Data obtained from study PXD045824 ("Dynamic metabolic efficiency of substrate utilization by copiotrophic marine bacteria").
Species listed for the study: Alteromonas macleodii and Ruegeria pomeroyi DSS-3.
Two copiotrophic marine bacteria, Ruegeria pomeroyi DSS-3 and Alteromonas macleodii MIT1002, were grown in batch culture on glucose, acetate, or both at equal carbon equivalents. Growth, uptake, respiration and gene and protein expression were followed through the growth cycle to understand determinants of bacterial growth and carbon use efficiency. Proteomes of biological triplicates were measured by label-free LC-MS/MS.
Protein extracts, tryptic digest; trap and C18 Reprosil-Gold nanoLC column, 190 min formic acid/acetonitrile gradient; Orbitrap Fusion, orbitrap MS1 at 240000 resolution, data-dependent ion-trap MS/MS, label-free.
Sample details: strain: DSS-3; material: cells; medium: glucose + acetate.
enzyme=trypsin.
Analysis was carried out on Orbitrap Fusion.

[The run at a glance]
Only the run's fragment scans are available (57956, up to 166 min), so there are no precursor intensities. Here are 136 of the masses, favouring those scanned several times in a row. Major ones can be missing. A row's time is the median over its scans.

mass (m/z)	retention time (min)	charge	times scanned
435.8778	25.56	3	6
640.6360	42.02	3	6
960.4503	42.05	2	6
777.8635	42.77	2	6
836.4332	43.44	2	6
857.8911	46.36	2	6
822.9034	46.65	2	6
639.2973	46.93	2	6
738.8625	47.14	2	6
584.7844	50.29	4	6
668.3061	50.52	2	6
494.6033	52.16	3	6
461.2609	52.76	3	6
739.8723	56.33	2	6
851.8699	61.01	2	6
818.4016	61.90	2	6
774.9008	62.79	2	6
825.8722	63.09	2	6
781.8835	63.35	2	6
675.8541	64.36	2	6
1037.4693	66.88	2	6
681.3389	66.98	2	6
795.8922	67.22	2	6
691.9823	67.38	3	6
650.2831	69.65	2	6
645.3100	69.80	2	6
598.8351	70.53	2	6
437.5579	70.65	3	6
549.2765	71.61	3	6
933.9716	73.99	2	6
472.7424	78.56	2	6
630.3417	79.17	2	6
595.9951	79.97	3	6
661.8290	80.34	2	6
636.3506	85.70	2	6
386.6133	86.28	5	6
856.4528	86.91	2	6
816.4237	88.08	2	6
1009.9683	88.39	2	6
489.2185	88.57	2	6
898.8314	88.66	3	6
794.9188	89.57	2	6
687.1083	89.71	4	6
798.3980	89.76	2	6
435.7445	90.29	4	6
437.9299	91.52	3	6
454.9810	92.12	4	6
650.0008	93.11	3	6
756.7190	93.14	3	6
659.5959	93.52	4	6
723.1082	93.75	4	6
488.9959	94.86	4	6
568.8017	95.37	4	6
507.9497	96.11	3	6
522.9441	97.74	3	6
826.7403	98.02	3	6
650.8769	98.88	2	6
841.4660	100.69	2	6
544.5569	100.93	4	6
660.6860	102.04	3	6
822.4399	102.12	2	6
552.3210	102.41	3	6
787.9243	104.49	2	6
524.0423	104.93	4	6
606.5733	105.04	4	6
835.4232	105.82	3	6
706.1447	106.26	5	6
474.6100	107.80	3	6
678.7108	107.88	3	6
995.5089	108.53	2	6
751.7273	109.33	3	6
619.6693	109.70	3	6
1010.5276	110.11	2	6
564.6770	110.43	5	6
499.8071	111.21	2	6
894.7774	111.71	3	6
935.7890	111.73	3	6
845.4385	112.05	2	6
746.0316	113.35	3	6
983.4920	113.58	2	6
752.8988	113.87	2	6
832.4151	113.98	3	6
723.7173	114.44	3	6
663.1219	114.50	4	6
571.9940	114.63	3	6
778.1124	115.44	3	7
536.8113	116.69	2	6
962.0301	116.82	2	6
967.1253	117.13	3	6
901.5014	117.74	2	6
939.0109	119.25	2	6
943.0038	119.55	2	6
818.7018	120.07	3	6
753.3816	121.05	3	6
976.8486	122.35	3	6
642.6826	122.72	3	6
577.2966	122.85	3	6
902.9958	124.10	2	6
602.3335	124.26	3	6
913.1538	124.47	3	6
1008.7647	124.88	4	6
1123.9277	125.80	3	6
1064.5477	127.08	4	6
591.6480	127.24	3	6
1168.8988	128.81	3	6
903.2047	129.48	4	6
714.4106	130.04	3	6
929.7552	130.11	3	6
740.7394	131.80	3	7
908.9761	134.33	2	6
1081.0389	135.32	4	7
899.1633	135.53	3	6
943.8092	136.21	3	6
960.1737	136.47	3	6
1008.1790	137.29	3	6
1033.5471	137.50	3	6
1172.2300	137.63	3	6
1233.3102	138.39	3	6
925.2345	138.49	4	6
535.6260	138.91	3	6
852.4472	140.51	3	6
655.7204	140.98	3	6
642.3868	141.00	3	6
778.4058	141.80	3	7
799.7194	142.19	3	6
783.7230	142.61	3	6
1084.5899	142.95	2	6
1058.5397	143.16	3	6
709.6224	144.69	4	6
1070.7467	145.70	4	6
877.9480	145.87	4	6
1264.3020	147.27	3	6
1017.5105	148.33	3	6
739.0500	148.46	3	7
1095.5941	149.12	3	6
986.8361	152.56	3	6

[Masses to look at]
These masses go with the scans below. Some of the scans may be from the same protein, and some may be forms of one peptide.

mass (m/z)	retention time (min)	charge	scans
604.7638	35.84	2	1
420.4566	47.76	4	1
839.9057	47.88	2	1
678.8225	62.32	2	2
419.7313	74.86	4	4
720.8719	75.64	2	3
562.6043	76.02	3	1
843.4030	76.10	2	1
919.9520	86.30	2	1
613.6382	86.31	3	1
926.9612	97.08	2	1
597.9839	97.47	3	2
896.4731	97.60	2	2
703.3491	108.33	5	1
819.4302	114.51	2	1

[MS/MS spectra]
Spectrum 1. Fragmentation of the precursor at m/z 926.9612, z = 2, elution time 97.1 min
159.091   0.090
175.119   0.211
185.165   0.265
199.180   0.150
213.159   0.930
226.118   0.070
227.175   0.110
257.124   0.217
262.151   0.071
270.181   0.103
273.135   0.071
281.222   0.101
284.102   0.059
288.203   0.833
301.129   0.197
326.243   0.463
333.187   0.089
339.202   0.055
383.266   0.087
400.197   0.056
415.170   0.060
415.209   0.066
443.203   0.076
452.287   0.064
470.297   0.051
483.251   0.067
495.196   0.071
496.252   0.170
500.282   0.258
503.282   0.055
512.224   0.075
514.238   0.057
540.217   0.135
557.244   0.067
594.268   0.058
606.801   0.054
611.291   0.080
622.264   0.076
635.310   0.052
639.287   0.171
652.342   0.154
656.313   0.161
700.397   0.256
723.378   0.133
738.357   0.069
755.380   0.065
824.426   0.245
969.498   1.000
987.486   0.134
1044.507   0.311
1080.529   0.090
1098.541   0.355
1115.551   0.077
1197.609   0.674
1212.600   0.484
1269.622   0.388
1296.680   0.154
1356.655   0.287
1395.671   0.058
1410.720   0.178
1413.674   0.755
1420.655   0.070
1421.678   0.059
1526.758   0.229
Hits:
1. AANWNVVEPGDTVPDLR (secure, 99%)
Annotated peaks:
W immonium 159.091
y1 175.119
b3 257.124
NW-CO internal 273.135
y2 288.203
NW internal 301.129
WNV internal 400.197
NWN internal 415.170
a4 415.209
b4 443.203
y4-NH3 483.251
y4 500.282
NWNV internal 514.238
b5-NH3 540.217
b5 557.244
b6-NH3 639.287
b6 656.313
y6 700.397
b7-NH3 738.357
b7 755.380
y9 969.498
y10-H2O 1080.529
y10 1098.541
y11 1197.609
y12 1296.680
y13 1410.720
Probably mixed in: VLIIGSGPAGYTAGVYASR, 2+, precursor 926.50. Ions: b2 213.159, y2 262.151, b3 326.243, y3 333.187, y4 496.252, y6 652.342, y7 723.378, y8 824.426, y9 987.486, y10 1044.507, y11 1115.551, y12 1212.600, y13 1269.622, y14 1356.655, y15 1413.674, y16 1526.758

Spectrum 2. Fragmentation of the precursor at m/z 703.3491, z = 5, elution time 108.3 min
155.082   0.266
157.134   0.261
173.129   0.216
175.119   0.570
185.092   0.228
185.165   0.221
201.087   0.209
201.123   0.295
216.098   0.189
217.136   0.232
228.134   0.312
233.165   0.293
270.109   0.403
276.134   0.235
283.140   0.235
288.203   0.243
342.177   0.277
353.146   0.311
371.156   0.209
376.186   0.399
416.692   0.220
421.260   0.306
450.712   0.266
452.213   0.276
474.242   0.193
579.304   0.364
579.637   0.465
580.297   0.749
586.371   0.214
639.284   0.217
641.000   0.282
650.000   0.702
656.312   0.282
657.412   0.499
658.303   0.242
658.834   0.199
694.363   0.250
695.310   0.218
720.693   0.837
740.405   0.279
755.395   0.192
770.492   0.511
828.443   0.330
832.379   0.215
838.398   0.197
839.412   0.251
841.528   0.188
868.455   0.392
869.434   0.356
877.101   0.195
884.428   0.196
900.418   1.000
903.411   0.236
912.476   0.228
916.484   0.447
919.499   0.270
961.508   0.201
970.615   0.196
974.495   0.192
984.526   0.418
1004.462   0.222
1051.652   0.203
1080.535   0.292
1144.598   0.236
Compared with scan 1, the neutral mass is about 1659.80 Da heavier. Recurring here: scan 1's b6, b7 and y1.
Hits:
1. AANWNVVEPGDTVPDLRGFQQTLTAHDGPHGGR (probable, 90%)
Annotated peaks:
y1 175.119
PGD internal 270.109
PGDT internal 371.156
y8++ 416.692
y9++ 452.213
y6 580.297
b6-NH3 639.284
y18+++ 650.000
b6 656.312
y7 695.310
y20+++ 720.693
b7 755.395
y8 832.379
y25+++ 877.101
b8 884.428
y9 903.411
y18++ 974.495
y10 1004.462
y20++ 1080.535

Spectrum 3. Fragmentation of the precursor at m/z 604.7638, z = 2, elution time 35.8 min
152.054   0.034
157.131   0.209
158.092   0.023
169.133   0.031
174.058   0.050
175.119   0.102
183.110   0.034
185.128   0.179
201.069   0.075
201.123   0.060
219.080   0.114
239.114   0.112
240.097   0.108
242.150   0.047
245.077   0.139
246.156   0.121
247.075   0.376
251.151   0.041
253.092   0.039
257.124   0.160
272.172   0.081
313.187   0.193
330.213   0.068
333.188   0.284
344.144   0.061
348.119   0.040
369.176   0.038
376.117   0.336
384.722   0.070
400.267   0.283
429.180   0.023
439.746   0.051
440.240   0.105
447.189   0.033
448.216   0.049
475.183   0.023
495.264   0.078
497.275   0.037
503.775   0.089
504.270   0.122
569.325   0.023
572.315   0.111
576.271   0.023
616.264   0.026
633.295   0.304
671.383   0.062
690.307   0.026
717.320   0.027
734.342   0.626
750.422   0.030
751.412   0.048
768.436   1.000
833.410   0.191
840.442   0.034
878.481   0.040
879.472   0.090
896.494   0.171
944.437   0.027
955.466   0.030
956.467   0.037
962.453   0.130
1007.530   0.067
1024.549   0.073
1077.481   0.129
Hits:
1. MDEVTGQDGTR (secure, 99%)
Annotated peaks:
y1-NH3 158.092
y1 175.119
a2 219.080
b2 247.075
y3 333.188
DEV internal 344.144
a3 348.119
b3 376.117
a4 447.189
y4 448.216
b4 475.183
y5 576.271
y6-NH3 616.264
y6 633.295
y7-NH3 717.320
y7 734.342
y8 833.410
y9-H2O 944.437
y9 962.453
y10 1077.481
Probably mixed in: ALQQPVGDKPR, 2+, precursor 604.84. Ions: b2 185.128, y2 272.172, b3 313.187, y3 400.267, y5 572.315, y6 671.383, y7 768.436, y8 896.494, y9 1024.549

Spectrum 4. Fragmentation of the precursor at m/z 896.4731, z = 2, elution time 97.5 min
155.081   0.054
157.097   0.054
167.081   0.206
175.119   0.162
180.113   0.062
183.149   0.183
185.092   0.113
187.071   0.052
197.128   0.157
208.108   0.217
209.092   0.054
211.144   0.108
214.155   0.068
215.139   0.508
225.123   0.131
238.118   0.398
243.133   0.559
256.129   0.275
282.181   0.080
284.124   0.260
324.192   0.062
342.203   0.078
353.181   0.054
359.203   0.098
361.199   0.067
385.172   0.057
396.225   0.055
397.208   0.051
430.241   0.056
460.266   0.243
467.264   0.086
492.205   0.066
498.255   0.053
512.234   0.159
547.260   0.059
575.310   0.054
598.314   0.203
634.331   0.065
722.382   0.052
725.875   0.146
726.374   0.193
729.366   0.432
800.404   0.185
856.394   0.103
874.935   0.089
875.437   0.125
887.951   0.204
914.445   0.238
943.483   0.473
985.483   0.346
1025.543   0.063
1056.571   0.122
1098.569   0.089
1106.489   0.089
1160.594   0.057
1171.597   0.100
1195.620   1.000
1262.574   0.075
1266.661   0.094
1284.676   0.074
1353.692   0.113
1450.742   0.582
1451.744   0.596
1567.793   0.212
Hits:
1. EIVPSAPIANAPGDVWR (secure, 99%)
Annotated peaks:
PG internal 155.081
PS-CO internal 157.097
PS-H2O internal 167.081
y1 175.119
PI-CO internal 183.149
PS internal 185.092
VP internal 197.128
PI internal 211.144
a2 215.139
b2-H2O 225.123
PSA-H2O internal 238.118
b2 243.133
PSA internal 256.129
API internal 282.181
b3-H2O 324.192
b3 342.203
PSAP internal 353.181
y2 361.199
PIAN internal 396.225
y3 460.266
PIANA internal 467.264
y11++ 598.314
y14++ 725.875
y14++ iso1 726.374
y6 729.366
y7 800.404
prec-NH3++ 887.951
y8 914.445
y9 985.483
y10 1098.569
y11 1195.620
y12 1266.661
y13 1353.692
y14 1450.742
y14 iso1 1451.744
Probably mixed in: QPPGELDIPAAEAELSR, 2+, precursor 896.96. Ions: y5 575.310, y9 943.483, y10 1056.571, y11 1171.597, y12 1284.676, y15 1567.793

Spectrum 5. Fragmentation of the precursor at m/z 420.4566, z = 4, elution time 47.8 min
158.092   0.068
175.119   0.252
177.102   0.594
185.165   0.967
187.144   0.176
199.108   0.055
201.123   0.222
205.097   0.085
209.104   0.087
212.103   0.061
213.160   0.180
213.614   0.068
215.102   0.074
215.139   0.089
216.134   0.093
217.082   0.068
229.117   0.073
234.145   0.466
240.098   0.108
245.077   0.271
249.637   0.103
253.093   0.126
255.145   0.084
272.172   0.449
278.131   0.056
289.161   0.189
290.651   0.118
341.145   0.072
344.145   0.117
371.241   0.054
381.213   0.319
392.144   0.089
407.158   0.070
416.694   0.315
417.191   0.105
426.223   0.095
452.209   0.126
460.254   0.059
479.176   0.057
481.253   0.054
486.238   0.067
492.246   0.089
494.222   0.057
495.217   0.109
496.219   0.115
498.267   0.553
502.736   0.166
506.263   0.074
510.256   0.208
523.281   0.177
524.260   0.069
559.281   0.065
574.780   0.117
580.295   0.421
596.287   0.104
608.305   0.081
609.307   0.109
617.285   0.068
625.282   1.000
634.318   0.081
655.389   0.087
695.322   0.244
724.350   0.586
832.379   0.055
Against scan 2, this peptide measures about 1833.91 Da lighter. The peaks in common include that scan's y1, y6, y7, y8, y8++ and y9++.
Hits:
1. GFQQTLTAHDGPHGGR (secure, 99%)
Annotated peaks:
y1-NH3 158.092
y1 175.119
a2 177.102
b2 205.097
y4++ 213.614
y8+++ 278.131
y3 289.161
y6++ 290.651
y8++ 416.694
y4 426.223
y9++ 452.209
y14+++ 492.246
y10-NH3++ 494.222
y10++ 502.736
y11++ 559.281
y6 580.295
y7 695.322
y8 832.379

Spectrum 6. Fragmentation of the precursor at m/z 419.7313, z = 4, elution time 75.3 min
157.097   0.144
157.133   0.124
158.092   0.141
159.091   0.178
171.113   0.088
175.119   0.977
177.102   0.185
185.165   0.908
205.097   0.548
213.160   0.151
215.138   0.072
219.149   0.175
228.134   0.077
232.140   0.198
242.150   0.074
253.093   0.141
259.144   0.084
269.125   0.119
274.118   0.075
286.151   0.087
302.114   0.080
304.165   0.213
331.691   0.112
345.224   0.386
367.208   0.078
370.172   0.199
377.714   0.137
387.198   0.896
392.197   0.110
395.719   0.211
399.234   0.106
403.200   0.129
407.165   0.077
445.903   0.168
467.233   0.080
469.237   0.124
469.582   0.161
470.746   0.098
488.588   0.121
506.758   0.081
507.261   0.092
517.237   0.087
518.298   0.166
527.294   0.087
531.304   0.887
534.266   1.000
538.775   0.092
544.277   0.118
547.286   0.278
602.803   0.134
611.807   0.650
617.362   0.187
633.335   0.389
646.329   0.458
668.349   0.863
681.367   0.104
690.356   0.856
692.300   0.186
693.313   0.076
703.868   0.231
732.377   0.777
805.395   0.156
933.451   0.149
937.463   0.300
Hits:
1. LVGALERPGHDWIGR (secure, 99%)
Annotated peaks:
VG internal 157.097
y1-NH3 158.092
W immonium 159.091
IG internal 171.113
y1 175.119
a2 185.165
b2 213.160
VGA internal 228.134
y2 232.140
GAL internal 242.150
HD internal 253.093
DW-CO internal 274.118
ER internal 286.151
DW internal 302.114
y3 345.224
y6++ 392.197
LER internal 399.234
PGHD internal 407.165
y11+++ 445.903
y8++ 469.237
y12+++ 469.582
y13+++ 488.588
y4 531.304
y9-NH3++ 538.775
y9++ 547.286
y10-H2O++ 602.803
y10++ 611.807
y5 646.329
y11++ 668.349
y12++ 703.868
y13++ 732.377
y8 937.463

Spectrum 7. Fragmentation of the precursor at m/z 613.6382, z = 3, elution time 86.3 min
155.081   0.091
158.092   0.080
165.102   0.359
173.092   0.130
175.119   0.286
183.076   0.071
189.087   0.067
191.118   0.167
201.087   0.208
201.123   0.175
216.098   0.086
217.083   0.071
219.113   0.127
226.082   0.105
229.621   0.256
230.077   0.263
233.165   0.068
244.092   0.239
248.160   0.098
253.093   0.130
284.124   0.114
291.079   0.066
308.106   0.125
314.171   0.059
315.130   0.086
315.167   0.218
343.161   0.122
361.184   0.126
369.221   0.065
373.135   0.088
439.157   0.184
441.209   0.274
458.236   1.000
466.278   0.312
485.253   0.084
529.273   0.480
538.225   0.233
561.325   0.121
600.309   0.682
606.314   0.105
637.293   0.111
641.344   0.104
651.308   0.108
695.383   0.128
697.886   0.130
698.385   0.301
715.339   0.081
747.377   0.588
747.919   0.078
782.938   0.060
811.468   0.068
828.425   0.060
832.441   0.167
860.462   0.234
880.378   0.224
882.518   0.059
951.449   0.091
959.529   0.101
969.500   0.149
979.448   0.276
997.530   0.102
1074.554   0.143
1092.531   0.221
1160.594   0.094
Hits:
1. GGDIVGEHDVLFAAPGER (secure, 99%)
Annotated peaks:
PG internal 155.081
y1-NH3 158.092
y1 175.119
FA-CO internal 191.118
FA internal 219.113
y4++ 229.621
b3 230.077
HD internal 253.093
PGE internal 284.124
a4 315.167
b4 343.161
y3 361.184
GEHD internal 439.157
y4-NH3 441.209
y4 458.236
y5 529.273
y6 600.309
y11++ 606.314
y7 747.377
y8 860.462
b9 880.378
a10 951.449
y9 959.529
b10 979.448
y10 1074.554
b11 1092.531
Probably mixed in: FC(+57.02)NEEYDALHAELTK, 3+, precursor 613.94. Ions: y2 248.160, b2 308.106, y5 561.325, y6 698.385, y7 811.468, y9 997.530, y10 1160.594

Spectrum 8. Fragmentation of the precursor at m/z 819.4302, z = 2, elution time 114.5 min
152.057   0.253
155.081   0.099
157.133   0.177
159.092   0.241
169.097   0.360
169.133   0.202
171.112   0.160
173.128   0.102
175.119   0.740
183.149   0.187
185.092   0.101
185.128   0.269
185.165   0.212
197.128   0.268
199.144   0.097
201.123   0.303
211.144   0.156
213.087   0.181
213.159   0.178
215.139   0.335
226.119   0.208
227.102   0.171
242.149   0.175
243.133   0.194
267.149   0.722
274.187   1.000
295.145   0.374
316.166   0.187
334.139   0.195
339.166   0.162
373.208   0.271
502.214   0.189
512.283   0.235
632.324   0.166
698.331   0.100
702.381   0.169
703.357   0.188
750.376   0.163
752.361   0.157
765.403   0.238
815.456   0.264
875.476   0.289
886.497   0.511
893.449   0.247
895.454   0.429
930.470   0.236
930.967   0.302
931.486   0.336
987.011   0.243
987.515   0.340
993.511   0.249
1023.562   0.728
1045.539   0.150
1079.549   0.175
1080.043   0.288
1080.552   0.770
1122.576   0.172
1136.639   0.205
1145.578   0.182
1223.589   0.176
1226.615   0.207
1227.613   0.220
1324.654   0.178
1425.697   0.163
Hits:
1. GDESLIHALLAEDVR (probable, 90%)
Annotated peaks:
y1 175.119
y2 274.187
b5 502.214
y9++ 512.283
y6 702.381
b7 752.361
y7 815.456
y8 886.497
y9 1023.562
y10 1136.639

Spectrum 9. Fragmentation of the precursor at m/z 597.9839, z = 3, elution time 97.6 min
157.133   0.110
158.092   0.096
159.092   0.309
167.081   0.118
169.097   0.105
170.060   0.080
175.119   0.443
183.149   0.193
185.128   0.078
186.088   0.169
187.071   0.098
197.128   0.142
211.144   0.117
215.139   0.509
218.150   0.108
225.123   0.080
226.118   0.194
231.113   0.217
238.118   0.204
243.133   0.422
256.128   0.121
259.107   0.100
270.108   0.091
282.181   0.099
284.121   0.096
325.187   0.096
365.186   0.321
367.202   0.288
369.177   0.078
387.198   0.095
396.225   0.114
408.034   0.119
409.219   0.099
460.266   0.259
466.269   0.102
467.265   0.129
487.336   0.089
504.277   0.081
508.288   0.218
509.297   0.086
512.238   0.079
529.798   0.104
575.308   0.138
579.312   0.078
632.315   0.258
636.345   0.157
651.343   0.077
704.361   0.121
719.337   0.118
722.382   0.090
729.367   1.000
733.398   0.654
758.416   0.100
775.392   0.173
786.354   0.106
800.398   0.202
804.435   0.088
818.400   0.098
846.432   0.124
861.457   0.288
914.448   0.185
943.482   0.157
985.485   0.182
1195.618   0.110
The same neutral mass as scan 4, in a different charge state and at about the same time. The peaks in common include that scan's b2, y1, y3, y6, y7, y8, y9 and y11.
Hits:
1. EIVPSAPIANAPGDVWR (secure, 99%)
Annotated peaks:
y1-NH3 158.092
W immonium 159.092
y1 175.119
a2 215.139
b2-H2O 225.123
APG internal 226.118
PSA-H2O internal 238.118
b2 243.133
PSA internal 256.128
PGD internal 270.108
API internal 282.181
y6++ 365.186
PGDV internal 369.177
PIAN internal 396.225
y3 460.266
PSAPI internal 466.269
b6-H2O 579.312
y5 632.315
y6 729.367
y7 800.398
y8 914.448
y9 985.485
y11 1195.618
Probably mixed in: EFKVEANIGAPQVAYR, 3+, precursor 597.98. Ions: y3 409.219, b4 504.277, y4 508.288, y5 636.345, b6 704.361, y6 733.398, y7 804.435, b7 818.400, y8 861.457

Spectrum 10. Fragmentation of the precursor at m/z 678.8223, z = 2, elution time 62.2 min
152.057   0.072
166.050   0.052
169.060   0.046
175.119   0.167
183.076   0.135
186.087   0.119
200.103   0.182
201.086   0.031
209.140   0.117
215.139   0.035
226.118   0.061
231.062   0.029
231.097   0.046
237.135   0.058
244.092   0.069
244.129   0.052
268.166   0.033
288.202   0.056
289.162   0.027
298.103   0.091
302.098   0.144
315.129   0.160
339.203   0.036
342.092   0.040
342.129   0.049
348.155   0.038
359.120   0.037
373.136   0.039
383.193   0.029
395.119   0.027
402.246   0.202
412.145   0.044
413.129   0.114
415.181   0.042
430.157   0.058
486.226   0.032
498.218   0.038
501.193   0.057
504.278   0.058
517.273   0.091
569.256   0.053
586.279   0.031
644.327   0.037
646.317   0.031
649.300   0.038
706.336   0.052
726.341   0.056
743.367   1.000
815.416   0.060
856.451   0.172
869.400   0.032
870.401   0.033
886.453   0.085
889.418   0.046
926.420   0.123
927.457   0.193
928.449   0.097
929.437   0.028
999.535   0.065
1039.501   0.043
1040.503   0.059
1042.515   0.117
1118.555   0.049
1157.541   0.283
Hits:
1. AQDDALPEDLNR (secure, 99%)
Annotated peaks:
y1 175.119
b2-NH3 183.076
b2 200.103
DD internal 231.062
QD internal 244.092
y2 289.162
b3-NH3 298.103
DDA internal 302.098
b3 315.129
PED internal 342.129
QDD internal 359.120
y3 402.246
b4-H2O 412.145
b4-NH3 413.129
DDAL internal 415.181
b4 430.157
b5 501.193
y4 517.273
PEDLN internal 569.256
y5 646.317
y6-NH3 726.341
y6 743.367
y7 856.451
y9 1042.515
y10 1157.541
Probably mixed in: ANELGYSDSEIR, 2+, precursor 677.32. Ions: b2 186.087, y2 288.202, y4 504.278, y6 706.336, y7 869.400, y8 926.420, y9 1039.501

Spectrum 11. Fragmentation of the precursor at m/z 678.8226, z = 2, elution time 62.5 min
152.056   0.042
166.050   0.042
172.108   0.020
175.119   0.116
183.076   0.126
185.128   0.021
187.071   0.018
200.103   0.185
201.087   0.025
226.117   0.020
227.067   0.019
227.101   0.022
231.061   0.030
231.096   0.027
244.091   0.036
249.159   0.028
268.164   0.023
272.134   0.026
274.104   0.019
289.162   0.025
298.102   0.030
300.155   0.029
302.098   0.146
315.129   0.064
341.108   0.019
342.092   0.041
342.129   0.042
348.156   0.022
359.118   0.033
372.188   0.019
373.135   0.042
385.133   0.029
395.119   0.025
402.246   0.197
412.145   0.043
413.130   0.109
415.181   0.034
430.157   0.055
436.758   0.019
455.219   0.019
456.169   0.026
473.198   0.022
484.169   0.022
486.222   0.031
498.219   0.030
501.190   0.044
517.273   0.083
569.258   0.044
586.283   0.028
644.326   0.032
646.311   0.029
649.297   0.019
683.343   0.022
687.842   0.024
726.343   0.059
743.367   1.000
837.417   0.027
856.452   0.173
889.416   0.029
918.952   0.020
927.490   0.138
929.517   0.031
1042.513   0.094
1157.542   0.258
Same precursor as scan 10 and at about the same time. The peaks in common include scan 10's y2, y3, y4, y5, y6, y7, y9 and y10.
Hits:
1. AQDDALPEDLNR (secure, 99%)
Annotated peaks:
a2 172.108
y1 175.119
b2-NH3 183.076
AL internal 185.128
DA internal 187.071
b2 200.103
PE internal 227.101
DD internal 231.061
QD internal 244.091
y2-NH3 272.134
y2 289.162
b3-NH3 298.102
DAL internal 300.155
DDA internal 302.098
b3 315.129
PED internal 342.129
QDD internal 359.118
y6++ 372.188
y3 402.246
b4-H2O 412.145
b4-NH3 413.130
DDAL internal 415.181
b4 430.157
a5 473.198
b5-NH3 484.169
b5 501.190
y4 517.273
PEDLN internal 569.258
y5 646.311
y6-NH3 726.343
y6 743.367
y7 856.452
y8 927.490
y9 1042.513
y10 1157.542

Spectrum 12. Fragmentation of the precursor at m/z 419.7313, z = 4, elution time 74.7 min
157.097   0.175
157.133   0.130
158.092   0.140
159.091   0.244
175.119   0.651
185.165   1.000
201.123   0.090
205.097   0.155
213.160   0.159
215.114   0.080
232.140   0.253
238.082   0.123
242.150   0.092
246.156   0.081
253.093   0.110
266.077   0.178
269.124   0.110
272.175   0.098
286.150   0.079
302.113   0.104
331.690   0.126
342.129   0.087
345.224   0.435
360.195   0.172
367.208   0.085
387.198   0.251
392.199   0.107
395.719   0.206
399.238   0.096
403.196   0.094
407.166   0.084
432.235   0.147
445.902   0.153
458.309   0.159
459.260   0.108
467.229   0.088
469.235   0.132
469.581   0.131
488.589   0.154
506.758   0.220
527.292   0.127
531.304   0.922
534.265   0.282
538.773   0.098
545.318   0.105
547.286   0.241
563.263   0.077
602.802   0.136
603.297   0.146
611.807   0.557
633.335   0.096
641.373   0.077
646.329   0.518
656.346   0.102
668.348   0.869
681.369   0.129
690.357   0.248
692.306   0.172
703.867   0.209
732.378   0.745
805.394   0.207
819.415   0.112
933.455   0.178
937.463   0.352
Same precursor as scan 6. Shared peaks include scan 6's y9++, y10++, y11++, y11+++, y12++, y12+++, y13++ and y13+++.
Hits:
1. LVGALERPGHDWIGR (secure, 99%)
Annotated peaks:
VG internal 157.097
y1-NH3 158.092
W immonium 159.091
y1 175.119
a2 185.165
b2 213.160
y2-NH3 215.114
y2 232.140
GAL internal 242.150
HD internal 253.093
ER internal 286.150
DW internal 302.113
y3 345.224
y6++ 392.199
LER internal 399.238
PGHD internal 407.166
y11+++ 445.902
y8++ 469.235
y12+++ 469.581
y13+++ 488.589
y4 531.304
y9-NH3++ 538.773
y9++ 547.286
y10-H2O++ 602.802
y10-NH3++ 603.297
y10++ 611.807
y5 646.329
y11++ 668.348
y12++ 703.867
y13++ 732.378
y8 937.463

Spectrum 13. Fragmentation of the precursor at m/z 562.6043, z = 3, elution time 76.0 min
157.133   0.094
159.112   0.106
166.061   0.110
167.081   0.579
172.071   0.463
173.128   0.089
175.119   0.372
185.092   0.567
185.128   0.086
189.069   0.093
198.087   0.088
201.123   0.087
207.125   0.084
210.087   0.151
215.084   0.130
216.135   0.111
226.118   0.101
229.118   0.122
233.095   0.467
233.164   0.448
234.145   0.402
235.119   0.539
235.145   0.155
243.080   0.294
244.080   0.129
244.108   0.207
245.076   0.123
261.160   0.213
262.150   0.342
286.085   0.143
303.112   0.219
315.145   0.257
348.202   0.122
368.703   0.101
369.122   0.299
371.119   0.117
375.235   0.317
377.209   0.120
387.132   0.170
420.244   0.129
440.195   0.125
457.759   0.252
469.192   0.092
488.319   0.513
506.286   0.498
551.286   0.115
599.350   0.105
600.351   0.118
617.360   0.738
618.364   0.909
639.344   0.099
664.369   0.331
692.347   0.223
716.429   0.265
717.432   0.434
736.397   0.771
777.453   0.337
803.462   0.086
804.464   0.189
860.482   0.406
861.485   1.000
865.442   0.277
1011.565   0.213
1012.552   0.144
Hits:
1. NGMGAEDPHILMSVSK (secure, 99%)
Annotated peaks:
b2 172.071
y2-H2O 216.135
y2 234.145
b3-NH3 286.085
b3 303.112
PHI internal 348.202
y4 420.244
y8++ 457.759
y9++ 506.286
y5 551.286
y6 664.369
y13++ 692.347
y7 777.453
y9 1011.565

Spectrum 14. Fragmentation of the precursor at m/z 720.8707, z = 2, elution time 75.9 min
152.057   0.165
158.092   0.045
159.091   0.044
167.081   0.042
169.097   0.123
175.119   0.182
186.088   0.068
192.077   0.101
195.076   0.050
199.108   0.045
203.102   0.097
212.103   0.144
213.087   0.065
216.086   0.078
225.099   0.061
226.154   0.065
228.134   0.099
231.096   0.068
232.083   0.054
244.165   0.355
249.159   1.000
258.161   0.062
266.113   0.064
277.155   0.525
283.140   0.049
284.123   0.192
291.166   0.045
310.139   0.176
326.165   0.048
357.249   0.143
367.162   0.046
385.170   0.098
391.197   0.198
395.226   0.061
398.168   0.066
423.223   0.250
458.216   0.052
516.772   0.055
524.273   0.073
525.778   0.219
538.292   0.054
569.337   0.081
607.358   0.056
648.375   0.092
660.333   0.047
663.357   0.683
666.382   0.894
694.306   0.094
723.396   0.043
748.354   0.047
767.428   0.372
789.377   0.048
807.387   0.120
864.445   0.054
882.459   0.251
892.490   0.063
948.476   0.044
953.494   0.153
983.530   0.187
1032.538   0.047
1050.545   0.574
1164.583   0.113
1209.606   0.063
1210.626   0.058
Hits:
1. YLNPADTPPDLPK (secure, 99%)
Annotated peaks:
PA internal 169.097
TP internal 199.108
NP internal 212.103
PD internal 213.087
y2-H2O 226.154
LN internal 228.134
y2 244.165
a2 249.159
b2 277.155
NPA internal 283.140
PAD internal 284.123
PPD internal 310.139
y3 357.249
PADT internal 385.170
b3 391.197
NPAD internal 398.168
PPDL internal 423.223
y10-H2O++ 516.772
y10++ 525.778
y6-H2O 648.375
y6 666.382
y7 767.428
y8-H2O 864.445
y8 882.459
y9 953.494
y10-H2O 1032.538
y10 1050.545
y11 1164.583

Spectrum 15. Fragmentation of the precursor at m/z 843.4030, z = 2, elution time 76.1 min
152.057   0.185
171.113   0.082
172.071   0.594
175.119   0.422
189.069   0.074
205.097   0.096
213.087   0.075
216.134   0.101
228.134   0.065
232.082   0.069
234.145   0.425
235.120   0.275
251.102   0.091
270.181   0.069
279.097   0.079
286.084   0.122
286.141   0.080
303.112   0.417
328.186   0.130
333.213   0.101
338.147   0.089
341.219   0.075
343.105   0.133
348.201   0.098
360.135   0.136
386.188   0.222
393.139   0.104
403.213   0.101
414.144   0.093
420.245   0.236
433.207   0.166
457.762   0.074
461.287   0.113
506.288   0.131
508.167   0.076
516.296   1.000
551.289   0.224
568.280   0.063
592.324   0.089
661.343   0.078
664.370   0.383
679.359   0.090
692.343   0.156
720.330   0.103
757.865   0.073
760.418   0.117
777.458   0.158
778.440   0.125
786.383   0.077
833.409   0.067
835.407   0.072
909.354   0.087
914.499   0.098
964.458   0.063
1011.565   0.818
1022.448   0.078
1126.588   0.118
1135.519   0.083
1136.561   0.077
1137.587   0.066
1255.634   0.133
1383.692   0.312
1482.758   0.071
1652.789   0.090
Same neutral mass as scan 13, in a different charge state and at about the same time. The peaks in common include scan 13's y4, y5, y6, y7, y8++, y9, y9++ and y13++.
Hits:
1. NGMGAEDPHILMSVSK (secure, 99%)
Annotated peaks:
b2 172.071
GM internal 189.069
DP internal 213.087
y2-H2O 216.134
y2 234.145
PH internal 235.120
b3-NH3 286.084
b3 303.112
y3 333.213
b4-NH3 343.105
PHI internal 348.201
b4 360.135
y4-NH3 403.213
b5-NH3 414.144
y4 420.245
y8++ 457.762
PHIL internal 461.287
y9++ 506.288
y5 551.289
PHILM internal 592.324
y6 664.370
PHILMS internal 679.359
y13++ 692.343
y14++ 757.865
y7-NH3 760.418
y7 777.458
y15++ 786.383
b9 909.354
y9 1011.565
b10 1022.448
y10 1126.588
b11 1135.519
y11 1255.634
y13 1383.692

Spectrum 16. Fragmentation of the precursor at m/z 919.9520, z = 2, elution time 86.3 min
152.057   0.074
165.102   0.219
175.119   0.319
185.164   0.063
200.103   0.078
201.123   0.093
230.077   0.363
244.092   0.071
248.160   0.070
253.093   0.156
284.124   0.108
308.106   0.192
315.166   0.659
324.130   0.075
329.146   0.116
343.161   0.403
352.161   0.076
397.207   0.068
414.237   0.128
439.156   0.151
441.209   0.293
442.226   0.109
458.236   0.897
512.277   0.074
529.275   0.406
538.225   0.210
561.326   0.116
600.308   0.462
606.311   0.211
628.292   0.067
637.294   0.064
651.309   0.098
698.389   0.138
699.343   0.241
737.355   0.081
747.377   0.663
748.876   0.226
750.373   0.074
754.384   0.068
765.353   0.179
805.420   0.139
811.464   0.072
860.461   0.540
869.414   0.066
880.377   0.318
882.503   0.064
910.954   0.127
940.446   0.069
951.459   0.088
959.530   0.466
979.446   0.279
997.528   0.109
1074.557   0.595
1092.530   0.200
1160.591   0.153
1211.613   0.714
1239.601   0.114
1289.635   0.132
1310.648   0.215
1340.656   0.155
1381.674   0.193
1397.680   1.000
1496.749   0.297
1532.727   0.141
The same neutral mass as scan 7, in a different charge state and at about the same time. Recurring here: scan 7's y4, y5, y6, y7, y8, y9, y10 and y11++.
Hits:
1. GGDIVGEHDVLFAAPGER (secure, 99%)
Annotated peaks:
y1 175.119
b3 230.077
HD internal 253.093
PGE internal 284.124
a4 315.166
GEH internal 324.130
b4 343.161
HDV internal 352.161
a5 414.237
GEHD internal 439.156
y4-NH3 441.209
b5 442.226
y4 458.236
y5 529.275
y6 600.308
y11++ 606.311
b7 628.292
y13++ 699.343
a8 737.355
y7 747.377
y14++ 748.876
b8 765.353
y15++ 805.420
y8 860.461
b9 880.377
prec-H2O++ 910.954
a10 951.459
y9 959.530
b10 979.446
y10 1074.557
b11 1092.530
y11 1211.613
b12 1239.601
b13 1310.648
y12 1340.656
b14 1381.674
y13 1397.680
y14 1496.749
Probably mixed in: FC(+57.02)NEEYDALHAELTK, 2+, precursor 920.41. Ions: y2 248.160, b2 308.106, y5 561.326, y7 811.464, y8 882.503, y9 997.528, y10 1160.591, y11 1289.635, y13 1532.727

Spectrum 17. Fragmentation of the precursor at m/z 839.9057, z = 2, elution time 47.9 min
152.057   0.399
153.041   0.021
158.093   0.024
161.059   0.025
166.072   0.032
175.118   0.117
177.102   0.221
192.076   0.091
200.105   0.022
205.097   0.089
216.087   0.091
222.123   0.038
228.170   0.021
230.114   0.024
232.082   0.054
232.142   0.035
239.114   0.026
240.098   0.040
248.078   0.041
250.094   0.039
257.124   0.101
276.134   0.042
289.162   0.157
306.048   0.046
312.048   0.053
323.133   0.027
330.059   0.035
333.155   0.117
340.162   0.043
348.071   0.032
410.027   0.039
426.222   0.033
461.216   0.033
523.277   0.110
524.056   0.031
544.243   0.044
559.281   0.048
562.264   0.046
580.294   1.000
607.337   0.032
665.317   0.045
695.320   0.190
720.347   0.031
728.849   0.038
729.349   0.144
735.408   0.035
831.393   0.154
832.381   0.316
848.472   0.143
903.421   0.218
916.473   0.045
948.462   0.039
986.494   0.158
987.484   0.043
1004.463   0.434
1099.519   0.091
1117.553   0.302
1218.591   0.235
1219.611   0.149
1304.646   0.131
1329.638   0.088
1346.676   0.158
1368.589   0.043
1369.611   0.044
Same neutral mass as scan 5, at another charge and at about the same time. The peaks in common include scan 5's b2, y1, y3, y4, y6, y7, y8 and y11++.
Hits:
1. GFQQTLTAHDGPHGGR (secure, 99%)
Annotated peaks:
y1-NH3 158.093
y1 175.118
a2 177.102
b2 205.097
QT internal 230.114
y2 232.142
QQ internal 257.124
FQ internal 276.134
y3 289.162
b3 333.155
y4 426.222
b4 461.216
y5 523.277
b5-H2O 544.243
y11++ 559.281
b5 562.264
y6 580.294
y13-NH3++ 665.317
y7 695.320
y14-H2O++ 728.849
y14-NH3++ 729.349
prec-NH3++ 831.393
y8 832.381
y9 903.421
y10 1004.463
b10 1099.519
y11 1117.553
y12 1218.591
y13-NH3 1329.638
y13 1346.676

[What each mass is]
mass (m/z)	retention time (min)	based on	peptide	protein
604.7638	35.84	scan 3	MDEVTGQDGTR	Lysophospholipase (Q5LNL0)
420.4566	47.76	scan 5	GFQQTLTAHDGPHGGR	Beta-lactamase, putative (Q5LMC8)
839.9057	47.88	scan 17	GFQQTLTAHDGPHGGR	Beta-lactamase, putative (Q5LMC8)
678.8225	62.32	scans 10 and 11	AQDDALPEDLNR	Lysophospholipase (Q5LNL0)
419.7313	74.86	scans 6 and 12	LVGALERPGHDWIGR	dapB
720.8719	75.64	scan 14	YLNPADTPPDLPK	Lysophospholipase (Q5LNL0)
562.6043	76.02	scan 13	NGMGAEDPHILMSVSK	Beta-lactamase, putative (Q5LMC8)
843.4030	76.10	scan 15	NGMGAEDPHILMSVSK	Beta-lactamase, putative (Q5LMC8)
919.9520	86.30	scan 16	GGDIVGEHDVLFAAPGER	dapB
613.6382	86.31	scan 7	GGDIVGEHDVLFAAPGER	dapB
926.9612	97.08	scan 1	AANWNVVEPGDTVPDLR	Beta-lactamase, putative (Q5LMC8)
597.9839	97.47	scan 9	EIVPSAPIANAPGDVWR	Beta-lactamase, putative (Q5LMC8)
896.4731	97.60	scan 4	EIVPSAPIANAPGDVWR	Beta-lactamase, putative (Q5LMC8)
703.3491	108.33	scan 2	AANWNVVEPGDTVPDLRGFQQTLTAHDGPHGGR	Beta-lactamase, putative (Q5LMC8)
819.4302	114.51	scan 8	GDESLIHALLAEDVR	Nuclear transport factor 2 family protein (A0A9Q3WLM9)

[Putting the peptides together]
- Scans 1, 2, 4, 5, 9, 13, 15 and 17: 5 peptides of Beta-lactamase, putative (SPO3636, Q5LMC8). These scans cover residues 35-51, 91-106 and 174-206 of its 386 residues.
- Scans 3, 10, 11 and 14: 3 peptides of Lysophospholipase (SPO3193, Q5LNL0). These scans cover residues 73-83, 109-121 and 124-135 of its 143 residues.
- Scans 6, 7, 12 and 16: 2 peptides of 4-hydroxy-tetrahydrodipicolinate reductase (dapB, Q5LLT7). These scans cover residues 32-46 and 212-229 of its 269 residues.